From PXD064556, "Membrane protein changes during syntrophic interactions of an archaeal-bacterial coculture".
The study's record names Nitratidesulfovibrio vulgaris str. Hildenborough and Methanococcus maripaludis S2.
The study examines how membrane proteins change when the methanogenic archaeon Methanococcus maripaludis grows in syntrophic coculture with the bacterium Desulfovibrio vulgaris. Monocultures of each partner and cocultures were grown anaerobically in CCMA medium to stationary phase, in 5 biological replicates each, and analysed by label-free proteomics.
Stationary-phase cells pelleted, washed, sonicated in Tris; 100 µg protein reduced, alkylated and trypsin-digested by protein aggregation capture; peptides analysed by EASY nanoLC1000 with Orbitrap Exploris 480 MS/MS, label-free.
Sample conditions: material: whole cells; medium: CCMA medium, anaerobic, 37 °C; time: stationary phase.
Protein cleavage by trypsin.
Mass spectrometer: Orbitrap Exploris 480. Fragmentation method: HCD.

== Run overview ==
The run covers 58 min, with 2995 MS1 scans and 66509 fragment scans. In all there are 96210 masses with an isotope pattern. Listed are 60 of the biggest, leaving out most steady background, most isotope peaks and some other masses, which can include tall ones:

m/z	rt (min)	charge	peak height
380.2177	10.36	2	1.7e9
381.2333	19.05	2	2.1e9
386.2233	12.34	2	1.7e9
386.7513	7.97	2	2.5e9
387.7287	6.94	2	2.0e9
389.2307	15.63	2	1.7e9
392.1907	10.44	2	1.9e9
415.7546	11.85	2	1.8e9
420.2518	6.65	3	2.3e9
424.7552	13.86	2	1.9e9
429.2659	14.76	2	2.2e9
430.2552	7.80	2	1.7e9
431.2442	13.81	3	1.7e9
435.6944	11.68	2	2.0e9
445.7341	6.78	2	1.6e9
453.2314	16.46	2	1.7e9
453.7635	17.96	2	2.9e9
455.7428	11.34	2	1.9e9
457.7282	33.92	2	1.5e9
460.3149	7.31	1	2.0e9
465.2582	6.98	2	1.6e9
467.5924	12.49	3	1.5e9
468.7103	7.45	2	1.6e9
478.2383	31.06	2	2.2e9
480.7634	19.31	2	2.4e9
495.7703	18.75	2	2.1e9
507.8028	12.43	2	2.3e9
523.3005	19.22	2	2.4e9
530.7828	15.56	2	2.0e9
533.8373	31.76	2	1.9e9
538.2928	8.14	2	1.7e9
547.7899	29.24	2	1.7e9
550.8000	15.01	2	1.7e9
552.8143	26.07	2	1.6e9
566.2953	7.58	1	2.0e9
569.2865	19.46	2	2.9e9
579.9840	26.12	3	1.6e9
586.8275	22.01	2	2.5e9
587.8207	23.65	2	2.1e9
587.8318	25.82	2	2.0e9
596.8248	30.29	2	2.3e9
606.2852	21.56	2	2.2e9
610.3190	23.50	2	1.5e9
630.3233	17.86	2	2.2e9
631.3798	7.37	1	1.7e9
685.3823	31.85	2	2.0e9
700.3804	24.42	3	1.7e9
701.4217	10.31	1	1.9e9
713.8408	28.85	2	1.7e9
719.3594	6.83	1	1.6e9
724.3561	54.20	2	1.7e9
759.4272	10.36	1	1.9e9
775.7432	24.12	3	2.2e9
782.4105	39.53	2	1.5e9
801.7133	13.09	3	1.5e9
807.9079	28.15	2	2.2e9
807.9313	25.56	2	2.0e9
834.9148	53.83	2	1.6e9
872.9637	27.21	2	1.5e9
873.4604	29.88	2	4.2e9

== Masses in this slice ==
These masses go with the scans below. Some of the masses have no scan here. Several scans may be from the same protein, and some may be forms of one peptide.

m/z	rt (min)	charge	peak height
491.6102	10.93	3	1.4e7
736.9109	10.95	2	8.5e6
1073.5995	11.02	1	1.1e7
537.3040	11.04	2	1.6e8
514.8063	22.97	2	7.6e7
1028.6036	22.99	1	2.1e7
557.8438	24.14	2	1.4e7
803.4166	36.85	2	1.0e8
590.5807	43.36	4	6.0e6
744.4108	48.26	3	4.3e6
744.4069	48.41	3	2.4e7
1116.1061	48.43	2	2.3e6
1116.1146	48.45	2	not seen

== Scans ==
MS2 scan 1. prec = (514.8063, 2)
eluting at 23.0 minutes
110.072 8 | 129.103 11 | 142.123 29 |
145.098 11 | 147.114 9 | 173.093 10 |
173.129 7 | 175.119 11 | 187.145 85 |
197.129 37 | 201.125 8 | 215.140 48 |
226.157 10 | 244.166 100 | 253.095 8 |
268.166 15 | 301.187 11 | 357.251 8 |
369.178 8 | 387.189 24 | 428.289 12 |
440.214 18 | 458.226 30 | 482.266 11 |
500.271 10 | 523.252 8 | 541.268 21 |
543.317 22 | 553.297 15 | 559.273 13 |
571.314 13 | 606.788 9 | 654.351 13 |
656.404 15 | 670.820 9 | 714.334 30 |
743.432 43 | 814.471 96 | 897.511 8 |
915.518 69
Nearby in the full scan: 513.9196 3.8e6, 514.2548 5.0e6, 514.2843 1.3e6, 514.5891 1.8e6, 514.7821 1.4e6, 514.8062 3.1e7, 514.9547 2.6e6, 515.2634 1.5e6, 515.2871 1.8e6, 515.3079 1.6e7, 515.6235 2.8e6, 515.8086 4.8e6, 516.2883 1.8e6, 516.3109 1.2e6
Best hit: ITASIDAIPK (confidence 99%)
Source protein: D-lactate dehydrogenase (cytochrome) (DVU_0253, Q72FG1, Nitratidesulfovibrio vulgaris)
Matched peaks:
ion	m/z
y1	147.114
y2	244.166
y3	357.251
y4	428.289
y5	543.317
y6	656.404
y7	743.432
y8	814.471
y9	915.518
b2	215.140
y1-H2O	129.103
y2-H2O	226.157
y9-H2O	897.511
b2-H2O	197.129
b3-H2O	268.166
b7-H2O	654.351
a2	187.145
internal-TA-CO	145.098
internal-TA	173.093
internal-SI-CO	173.129
internal-SI	201.125
internal-ASID	387.189

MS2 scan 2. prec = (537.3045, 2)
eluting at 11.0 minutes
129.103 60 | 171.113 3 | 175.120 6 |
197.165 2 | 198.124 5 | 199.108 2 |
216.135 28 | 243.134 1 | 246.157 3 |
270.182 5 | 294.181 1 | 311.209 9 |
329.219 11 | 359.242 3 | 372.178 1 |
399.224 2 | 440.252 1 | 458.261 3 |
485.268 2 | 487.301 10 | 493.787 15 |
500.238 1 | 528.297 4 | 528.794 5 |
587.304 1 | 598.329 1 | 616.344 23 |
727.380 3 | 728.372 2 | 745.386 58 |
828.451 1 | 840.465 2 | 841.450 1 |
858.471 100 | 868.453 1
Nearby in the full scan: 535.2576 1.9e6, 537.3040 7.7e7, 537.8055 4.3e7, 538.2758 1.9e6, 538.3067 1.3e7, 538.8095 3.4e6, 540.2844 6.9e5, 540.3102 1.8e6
Best hit: SKLEEQIAR (confidence 99%)
Source protein: D-lactate dehydrogenase (cytochrome) (DVU_0253, Q72FG1, Nitratidesulfovibrio vulgaris)
Matched peaks:
ion	m/z
y1	175.120
y2	246.157
y3	359.242
y4	487.301
y5	616.344
y6	745.386
y7	858.471
y8^2	493.787
b2	216.135
b3	329.219
b4	458.261
b5	587.304
b7	828.451
y5-H2O	598.329
y6-H2O	727.380
y7-H2O	840.465
y7-NH3	841.450
b2-H2O	198.124
b2-NH3	199.108
b3-H2O	311.209
b4-H2O	440.252
parent-H2O^2	528.297
parent-NH3^2	528.794
internal-LE	243.134
internal-LEE	372.178
internal-LEEQ	500.238

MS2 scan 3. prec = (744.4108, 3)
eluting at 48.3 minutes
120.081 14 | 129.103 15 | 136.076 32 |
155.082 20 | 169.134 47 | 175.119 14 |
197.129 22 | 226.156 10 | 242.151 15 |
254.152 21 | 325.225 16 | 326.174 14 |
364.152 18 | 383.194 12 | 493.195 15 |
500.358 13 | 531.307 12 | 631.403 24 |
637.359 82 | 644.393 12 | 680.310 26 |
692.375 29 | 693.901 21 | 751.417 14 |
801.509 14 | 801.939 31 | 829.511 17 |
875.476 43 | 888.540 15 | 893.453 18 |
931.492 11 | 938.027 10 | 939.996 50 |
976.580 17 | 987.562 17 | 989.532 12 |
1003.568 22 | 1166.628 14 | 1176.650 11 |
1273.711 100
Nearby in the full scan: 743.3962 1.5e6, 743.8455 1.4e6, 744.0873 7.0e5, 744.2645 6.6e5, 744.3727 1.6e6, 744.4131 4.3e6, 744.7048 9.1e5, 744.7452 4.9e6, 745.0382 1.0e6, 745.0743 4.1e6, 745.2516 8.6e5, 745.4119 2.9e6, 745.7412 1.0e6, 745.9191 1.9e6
Best hit: VGPVEFTDIPAEFGKLWAVR (confidence 90%)
Source protein: D-lactate dehydrogenase (cytochrome) (DVU_0253, Q72FG1, Nitratidesulfovibrio vulgaris)
Matched peaks:
ion	m/z
y1	175.119
y4	531.307
y5	644.393
y7	829.511
y8	976.580
y10	1176.650
y11	1273.711
y11^2	637.359
y12^2	693.901
y13^2	751.417
y14^2	801.939
y15^2	875.476
y16^2	939.996
y17^2	989.532
y18^3	692.375
b3	254.152
y16-NH3^2	931.492
a2	129.103
a3	226.156
internal-GP	155.082
internal-PV-CO	169.134
internal-PV	197.129
internal-PVE	326.174
internal-FTD	364.152
internal-GPVE	383.194
internal-EFTD	493.195
Imm-F	120.081

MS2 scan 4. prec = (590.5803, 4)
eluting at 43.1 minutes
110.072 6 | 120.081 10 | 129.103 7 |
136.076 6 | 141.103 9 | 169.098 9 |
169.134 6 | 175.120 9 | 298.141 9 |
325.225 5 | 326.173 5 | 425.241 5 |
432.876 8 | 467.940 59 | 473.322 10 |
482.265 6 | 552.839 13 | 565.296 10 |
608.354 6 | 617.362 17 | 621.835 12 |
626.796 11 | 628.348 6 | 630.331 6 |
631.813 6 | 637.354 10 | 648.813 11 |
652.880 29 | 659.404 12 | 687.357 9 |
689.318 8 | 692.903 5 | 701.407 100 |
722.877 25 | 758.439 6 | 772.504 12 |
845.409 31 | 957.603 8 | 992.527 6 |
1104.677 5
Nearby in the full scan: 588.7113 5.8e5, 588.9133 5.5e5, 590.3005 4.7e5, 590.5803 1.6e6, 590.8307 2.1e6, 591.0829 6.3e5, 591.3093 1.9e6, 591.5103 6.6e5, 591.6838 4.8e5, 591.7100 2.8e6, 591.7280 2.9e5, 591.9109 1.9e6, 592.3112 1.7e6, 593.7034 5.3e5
Against scan 3, this peptide measures about 128.08 Da heavier. Shifted by that mass, divided by the ion's charge: scan 3's y4 to 659.404 (y5 here), y7 to 957.603 (y8 here), y8 to 1104.677 (y9 here), y11^2 to 701.407 (y12^2 here).
Best hit: VGPVEFTDIPAEFGKLWAVRK (confidence 90%)
Source protein: D-lactate dehydrogenase (cytochrome) (DVU_0253, Q72FG1, Nitratidesulfovibrio vulgaris)
Matched peaks:
ion	m/z
y4	473.322
y5	659.404
y8	957.603
y9	1104.677
y9^2	552.839
y10^2	617.362
y11^2	652.880
y12^2	701.407
y12^3	467.940
b5	482.265
b8	845.409
y10-H2O^2	608.354
a2	129.103
internal-PA-CO	141.103
internal-PA	169.098
internal-PAE	298.141
internal-PVE	326.173
internal-PAEFGK	630.331
internal-PVEFTD	689.318
Imm-F	120.081

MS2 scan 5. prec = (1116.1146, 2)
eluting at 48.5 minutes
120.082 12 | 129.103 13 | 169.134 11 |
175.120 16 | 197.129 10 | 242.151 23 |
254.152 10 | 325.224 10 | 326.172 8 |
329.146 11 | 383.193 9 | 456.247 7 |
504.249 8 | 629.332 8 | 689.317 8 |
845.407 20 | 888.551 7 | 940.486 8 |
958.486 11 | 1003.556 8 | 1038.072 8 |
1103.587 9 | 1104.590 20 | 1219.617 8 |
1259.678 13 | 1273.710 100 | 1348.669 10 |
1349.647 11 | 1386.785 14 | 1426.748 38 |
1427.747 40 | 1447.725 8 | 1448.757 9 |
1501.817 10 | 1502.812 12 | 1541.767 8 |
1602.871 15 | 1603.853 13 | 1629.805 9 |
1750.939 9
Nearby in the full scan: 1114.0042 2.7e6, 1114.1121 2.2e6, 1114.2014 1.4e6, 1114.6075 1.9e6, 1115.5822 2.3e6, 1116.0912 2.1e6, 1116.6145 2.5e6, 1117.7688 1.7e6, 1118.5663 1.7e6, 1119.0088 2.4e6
The same neutral mass as scan 3, in a different charge state and at about the same time. Shared peaks include that scan's b3, y1 and y11.
Best hit: VGPVEFTDIPAEFGKLWAVR (confidence 90%)
Source protein: D-lactate dehydrogenase (cytochrome) (DVU_0253, Q72FG1, Nitratidesulfovibrio vulgaris)
Matched peaks:
ion	m/z
y1	175.120
y11	1273.710
y12	1386.785
y13	1501.817
y14	1602.871
b3	254.152
b6	629.332
b8	845.407
b9	958.486
b9-H2O	940.486
a2	129.103
internal-PV-CO	169.134
internal-PV	197.129
internal-PVE	326.172
internal-GPVE	383.193
internal-PVEFTD	689.317
Imm-F	120.082
y13 M+1	1502.812
Another precursor seems to contribute: AAVVDFSDPYYDSGLMILVR, 2+, precursor 1116.06. Ions: b3 242.151, b5 456.247, y12 1426.748, y13 1541.767

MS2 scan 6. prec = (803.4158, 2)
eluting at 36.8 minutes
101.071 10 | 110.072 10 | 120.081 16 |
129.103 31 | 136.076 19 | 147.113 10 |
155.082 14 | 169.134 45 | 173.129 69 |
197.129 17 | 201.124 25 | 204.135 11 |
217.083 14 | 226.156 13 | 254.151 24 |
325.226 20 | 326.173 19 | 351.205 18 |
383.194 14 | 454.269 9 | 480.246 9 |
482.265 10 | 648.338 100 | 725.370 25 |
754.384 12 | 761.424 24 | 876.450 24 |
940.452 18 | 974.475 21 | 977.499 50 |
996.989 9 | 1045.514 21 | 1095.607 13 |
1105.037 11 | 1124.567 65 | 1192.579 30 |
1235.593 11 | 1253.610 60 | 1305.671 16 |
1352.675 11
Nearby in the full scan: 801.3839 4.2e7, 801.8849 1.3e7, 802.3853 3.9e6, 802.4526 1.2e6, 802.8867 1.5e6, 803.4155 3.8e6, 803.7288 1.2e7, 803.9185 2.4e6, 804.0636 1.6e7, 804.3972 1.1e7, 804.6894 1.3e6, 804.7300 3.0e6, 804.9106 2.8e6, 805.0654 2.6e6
Compared with scan 4, this peptide measures about 753.48 Da lighter. Recurring here: that scan's b5. Shifted by that mass: that scan's y8 to 204.135 (y2 here), y9 to 351.205 (y3 here).
Best hit: VGPVEFTDIPAEFGK (confidence 99%)
Source protein: D-lactate dehydrogenase (cytochrome) (DVU_0253, Q72FG1, Nitratidesulfovibrio vulgaris)
Matched peaks:
ion	m/z
y1	147.113
y2	204.135
y3	351.205
y4	480.246
y6	648.338
y7	761.424
y8	876.450
y9	977.499
y10	1124.567
y11	1253.610
y12	1352.675
y13^2	725.370
b3	254.151
b5	482.265
y11-H2O	1235.593
a2	129.103
a3	226.156
a5	454.269
internal-GP	155.082
internal-PV-CO	169.134
internal-PV	197.129
internal-TD	217.083
internal-PVE	326.173
internal-GPVE	383.194
Imm-F	120.081
Another precursor seems to contribute: TVSELGSTAEEIFAGYHDVQQK, 3+, precursor 803.73. Ions: b2 201.124, y6 754.384, y8 974.475, y9 1045.514, y10 1192.579, y11 1305.671

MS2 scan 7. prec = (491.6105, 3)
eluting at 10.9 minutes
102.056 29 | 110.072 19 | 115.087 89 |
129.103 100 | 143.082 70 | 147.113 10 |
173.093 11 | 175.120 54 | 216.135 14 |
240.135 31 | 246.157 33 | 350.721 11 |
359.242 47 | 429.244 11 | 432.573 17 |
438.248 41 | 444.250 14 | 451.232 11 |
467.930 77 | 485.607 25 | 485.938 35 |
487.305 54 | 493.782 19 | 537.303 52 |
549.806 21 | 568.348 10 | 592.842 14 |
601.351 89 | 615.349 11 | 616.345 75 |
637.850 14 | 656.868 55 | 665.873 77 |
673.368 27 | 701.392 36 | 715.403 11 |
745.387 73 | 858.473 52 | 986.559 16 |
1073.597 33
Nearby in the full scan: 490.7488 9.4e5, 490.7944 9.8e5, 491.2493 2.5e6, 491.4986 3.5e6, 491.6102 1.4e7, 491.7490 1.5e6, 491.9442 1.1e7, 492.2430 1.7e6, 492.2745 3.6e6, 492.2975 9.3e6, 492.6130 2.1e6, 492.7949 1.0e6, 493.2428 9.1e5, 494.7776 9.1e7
Against scan 2, this peptide measures about 399.22 Da heavier. The peaks in common include scan 2's y1, y2, y3, y4, y5, y6 and y7. Moved by the same mass: scan 2's b2 to 615.349 (b6 here).
Best hit: AAEKSKLEEQIAR (confidence 99%)
Source protein: D-lactate dehydrogenase (cytochrome) (DVU_0253, Q72FG1, Nitratidesulfovibrio vulgaris)
Matched peaks:
ion	m/z
y1	175.120
y2	246.157
y3	359.242
y4	487.305
y5	616.345
y6	745.387
y7	858.473
y8	986.559
y9	1073.597
y9^2	537.303
y10^2	601.351
y11^2	665.873
y11^3	444.250
y12^2	701.392
y12^3	467.930
b2	143.082
b6	615.349
b8^2	429.244
y10-NH3^2	592.842
y11-H2O^2	656.868
a2	115.087
parent-H2O^3	485.607
parent-NH3^3	485.938
internal-KS	216.135
Imm-E	102.056

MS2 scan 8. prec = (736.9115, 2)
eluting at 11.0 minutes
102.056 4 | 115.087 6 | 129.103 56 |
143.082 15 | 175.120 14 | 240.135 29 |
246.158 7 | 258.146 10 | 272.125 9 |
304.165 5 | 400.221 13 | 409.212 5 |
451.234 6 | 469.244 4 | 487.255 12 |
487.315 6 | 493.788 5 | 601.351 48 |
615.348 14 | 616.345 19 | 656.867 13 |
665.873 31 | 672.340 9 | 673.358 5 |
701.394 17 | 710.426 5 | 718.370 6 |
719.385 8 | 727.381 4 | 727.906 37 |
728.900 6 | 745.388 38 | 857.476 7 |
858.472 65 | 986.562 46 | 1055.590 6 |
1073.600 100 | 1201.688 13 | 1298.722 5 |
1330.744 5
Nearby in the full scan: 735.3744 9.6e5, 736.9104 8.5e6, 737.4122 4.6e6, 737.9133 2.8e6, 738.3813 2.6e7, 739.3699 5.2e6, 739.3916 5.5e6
Same neutral mass as scan 7, in a different charge state and at about the same time. Recurring here: scan 7's y5, y6, y7, y8, y9, y10^2, y11^2 and y12^2.
Best hit: AAEKSKLEEQIAR (confidence 99%)
Source protein: D-lactate dehydrogenase (cytochrome) (DVU_0253, Q72FG1, Nitratidesulfovibrio vulgaris)
Matched peaks:
ion	m/z
y1	175.120
y2	246.158
y5	616.345
y6	745.388
y7	858.472
y8	986.562
y8^2	493.788
y9	1073.600
y10	1201.688
y10^2	601.351
y11	1330.744
y11^2	665.873
y12^2	701.394
b2	143.082
b3	272.125
b4	400.221
b5	487.255
b6	615.348
b8	857.476
y6-H2O	727.381
y9-H2O	1055.590
y11-H2O^2	656.867
b5-H2O	469.244
b7-H2O	710.426
a2	115.087
parent-H2O^2	727.906
internal-EK-H2O	240.135
internal-EK	258.146
Imm-E	102.056

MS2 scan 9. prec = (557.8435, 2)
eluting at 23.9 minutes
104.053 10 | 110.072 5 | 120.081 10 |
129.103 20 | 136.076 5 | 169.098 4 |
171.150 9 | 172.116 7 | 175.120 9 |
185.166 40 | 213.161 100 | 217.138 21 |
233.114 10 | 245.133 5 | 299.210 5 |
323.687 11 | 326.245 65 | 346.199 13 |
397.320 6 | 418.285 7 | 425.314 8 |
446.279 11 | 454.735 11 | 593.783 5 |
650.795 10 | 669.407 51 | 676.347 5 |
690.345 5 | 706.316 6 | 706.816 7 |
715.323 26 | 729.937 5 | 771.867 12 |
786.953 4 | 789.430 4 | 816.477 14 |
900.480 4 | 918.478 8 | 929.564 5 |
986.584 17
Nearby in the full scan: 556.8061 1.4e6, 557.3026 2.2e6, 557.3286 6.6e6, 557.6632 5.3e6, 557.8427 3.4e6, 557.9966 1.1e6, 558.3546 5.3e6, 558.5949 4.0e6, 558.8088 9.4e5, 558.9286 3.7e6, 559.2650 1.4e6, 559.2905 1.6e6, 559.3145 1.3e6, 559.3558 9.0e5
Best hit: KGLFPAVGAVR (confidence 99%)
Source protein: D-lactate dehydrogenase (cytochrome) (DVU_0253, Q72FG1, Nitratidesulfovibrio vulgaris)
Matched peaks:
ion	m/z
y1	175.120
y7	669.407
y8	816.477
y9	929.564
y10	986.584
b3	299.210
b4	446.279
b2-NH3	169.098
a4	418.285
Imm-F	120.081

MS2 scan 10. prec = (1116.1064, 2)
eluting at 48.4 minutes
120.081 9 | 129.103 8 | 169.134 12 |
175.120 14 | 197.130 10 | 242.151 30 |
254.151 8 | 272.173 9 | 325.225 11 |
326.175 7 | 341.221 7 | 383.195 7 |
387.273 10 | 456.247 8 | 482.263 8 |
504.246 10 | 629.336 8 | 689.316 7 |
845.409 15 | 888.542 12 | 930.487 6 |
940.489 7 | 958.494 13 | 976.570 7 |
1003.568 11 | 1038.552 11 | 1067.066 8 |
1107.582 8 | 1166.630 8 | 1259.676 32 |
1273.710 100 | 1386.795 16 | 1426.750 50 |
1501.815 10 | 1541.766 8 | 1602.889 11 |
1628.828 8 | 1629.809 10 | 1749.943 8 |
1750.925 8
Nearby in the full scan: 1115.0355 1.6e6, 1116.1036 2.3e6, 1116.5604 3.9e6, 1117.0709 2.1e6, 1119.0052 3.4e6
The same neutral mass as scan 3, at another charge and at about the same time. The peaks in common include that scan's b3, y1, y8 and y11.
Best hit: VGPVEFTDIPAEFGKLWAVR (confidence 90%)
Source protein: D-lactate dehydrogenase (cytochrome) (DVU_0253, Q72FG1, Nitratidesulfovibrio vulgaris)
Matched peaks:
ion	m/z
y1	175.120
y8	976.570
y11	1273.710
y12	1386.795
y13	1501.815
y15	1749.943
b3	254.151
b5	482.263
b6	629.336
b8	845.409
b9	958.494
b9-H2O	940.489
a2	129.103
parent-NH3^2	1107.582
internal-PV-CO	169.134
internal-PV	197.130
internal-PVE	326.175
internal-GPVE	383.195
internal-PVEFTD	689.316
Imm-F	120.081
Another precursor seems to contribute: AAVVDFSDPYYDSGLMILVR, 2+, precursor 1116.06. Ions: b3 242.151, b4 341.221, y3 387.273, b5 456.247, y8 888.542, y9 1003.568, y10 1166.630, y12 1426.750, y13 1541.766

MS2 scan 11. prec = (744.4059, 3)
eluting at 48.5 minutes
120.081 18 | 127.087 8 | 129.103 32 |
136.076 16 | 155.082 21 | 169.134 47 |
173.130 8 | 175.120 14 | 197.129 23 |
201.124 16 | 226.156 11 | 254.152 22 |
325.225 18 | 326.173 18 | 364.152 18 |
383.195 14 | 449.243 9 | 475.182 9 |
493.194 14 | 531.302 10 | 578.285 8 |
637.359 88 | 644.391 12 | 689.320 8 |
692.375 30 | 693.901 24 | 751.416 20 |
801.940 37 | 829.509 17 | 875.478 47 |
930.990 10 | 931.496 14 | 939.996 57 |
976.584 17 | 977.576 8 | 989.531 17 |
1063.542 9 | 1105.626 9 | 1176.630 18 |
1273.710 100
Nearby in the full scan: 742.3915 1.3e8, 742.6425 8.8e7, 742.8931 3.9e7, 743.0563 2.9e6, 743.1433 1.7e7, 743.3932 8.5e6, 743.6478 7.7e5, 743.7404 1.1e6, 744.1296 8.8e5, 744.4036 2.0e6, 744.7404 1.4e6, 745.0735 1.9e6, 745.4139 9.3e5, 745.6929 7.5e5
The same neutral mass as scan 10, at another charge and at about the same time. The peaks in common include that scan's b3, y1, y8 and y11.
Best hit: VGPVEFTDIPAEFGKLWAVR (confidence 99%)
Source protein: D-lactate dehydrogenase (cytochrome) (DVU_0253, Q72FG1, Nitratidesulfovibrio vulgaris)
Matched peaks:
ion	m/z
y1	175.120
y4	531.302
y5	644.391
y7	829.509
y8	976.584
y9	1105.626
y11	1273.710
y11^2	637.359
y12^2	693.901
y13^2	751.416
y14^2	801.940
y15^2	875.478
y16^2	939.996
y17^2	989.531
y18^3	692.375
b3	254.152
y16-H2O^2	930.990
a2	129.103
a3	226.156
internal-GP-CO	127.087
internal-GP	155.082
internal-PV-CO	169.134
internal-PV	197.129
internal-PVE	326.173
internal-FTD	364.152
internal-GPVE	383.195
internal-EFTD	493.194
internal-PVEFTD	689.320
Imm-F	120.081
y16-H2O^2 M+1	931.496

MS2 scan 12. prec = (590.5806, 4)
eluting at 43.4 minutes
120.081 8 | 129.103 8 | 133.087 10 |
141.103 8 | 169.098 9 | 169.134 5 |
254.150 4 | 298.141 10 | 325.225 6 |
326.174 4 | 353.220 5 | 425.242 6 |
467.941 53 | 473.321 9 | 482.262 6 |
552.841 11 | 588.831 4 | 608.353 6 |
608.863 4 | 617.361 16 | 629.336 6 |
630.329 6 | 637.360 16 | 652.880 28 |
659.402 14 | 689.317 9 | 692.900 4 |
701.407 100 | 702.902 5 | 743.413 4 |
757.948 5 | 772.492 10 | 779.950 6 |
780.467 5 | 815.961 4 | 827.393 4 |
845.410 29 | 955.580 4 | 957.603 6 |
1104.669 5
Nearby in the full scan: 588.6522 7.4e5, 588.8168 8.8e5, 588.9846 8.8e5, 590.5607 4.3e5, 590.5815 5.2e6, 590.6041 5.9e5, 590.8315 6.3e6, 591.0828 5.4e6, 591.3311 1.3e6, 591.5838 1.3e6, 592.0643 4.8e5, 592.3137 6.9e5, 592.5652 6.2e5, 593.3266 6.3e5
Same precursor as scan 4 and at about the same time. The peaks in common include that scan's y5, y8, y9, y9^2, y10^2, y11^2, y12^2 and y12^3.
Best hit: VGPVEFTDIPAEFGKLWAVRK (confidence 99%)
Source protein: D-lactate dehydrogenase (cytochrome) (DVU_0253, Q72FG1, Nitratidesulfovibrio vulgaris)
Matched peaks:
ion	m/z
y4	473.321
y5	659.402
y6	772.492
y8	957.603
y9	1104.669
y9^2	552.841
y10^2	617.361
y11^2	652.880
y12^2	701.407
y12^3	467.941
y13^2	757.948
b3	254.150
b4	353.220
b5	482.262
b6	629.336
b8	845.410
y10-H2O^2	608.353
y12-NH3^2	692.900
b8-H2O	827.393
a2	129.103
a4	325.225
internal-PA-CO	141.103
internal-PA	169.098
internal-PAE	298.141
internal-PVE	326.174
internal-PAEFGK	630.329
internal-PVEFTD	689.317
Imm-F	120.081

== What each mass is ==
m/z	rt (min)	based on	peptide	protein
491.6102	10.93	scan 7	AAEKSKLEEQIAR	D-lactate dehydrogenase (cytochrome) (Q72FG1)
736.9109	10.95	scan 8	AAEKSKLEEQIAR	D-lactate dehydrogenase (cytochrome) (Q72FG1)
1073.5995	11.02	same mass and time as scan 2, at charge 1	SKLEEQIAR	D-lactate dehydrogenase (cytochrome) (Q72FG1)
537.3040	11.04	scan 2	SKLEEQIAR	D-lactate dehydrogenase (cytochrome) (Q72FG1)
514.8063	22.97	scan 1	ITASIDAIPK	D-lactate dehydrogenase (cytochrome) (Q72FG1)
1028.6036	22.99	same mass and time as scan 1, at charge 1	ITASIDAIPK	D-lactate dehydrogenase (cytochrome) (Q72FG1)
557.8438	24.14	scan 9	KGLFPAVGAVR	D-lactate dehydrogenase (cytochrome) (Q72FG1)
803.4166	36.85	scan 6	VGPVEFTDIPAEFGK	D-lactate dehydrogenase (cytochrome) (Q72FG1)
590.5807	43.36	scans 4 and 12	VGPVEFTDIPAEFGKLWAVRK	D-lactate dehydrogenase (cytochrome) (Q72FG1)
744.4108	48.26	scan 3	VGPVEFTDIPAEFGKLWAVR	D-lactate dehydrogenase (cytochrome) (Q72FG1)
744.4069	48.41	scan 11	VGPVEFTDIPAEFGKLWAVR	D-lactate dehydrogenase (cytochrome) (Q72FG1)
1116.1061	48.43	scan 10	VGPVEFTDIPAEFGKLWAVR	D-lactate dehydrogenase (cytochrome) (Q72FG1)
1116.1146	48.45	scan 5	VGPVEFTDIPAEFGKLWAVR	D-lactate dehydrogenase (cytochrome) (Q72FG1)

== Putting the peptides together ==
- Scans 1, 2, 3, 4, 5, 6, 7, 8, 9, 10, 11 and 12: 7 peptides of D-lactate dehydrogenase (cytochrome) (DVU_0253, Q72FG1, Nitratidesulfovibrio vulgaris). These scans cover residues 336-389 of its 941 residues.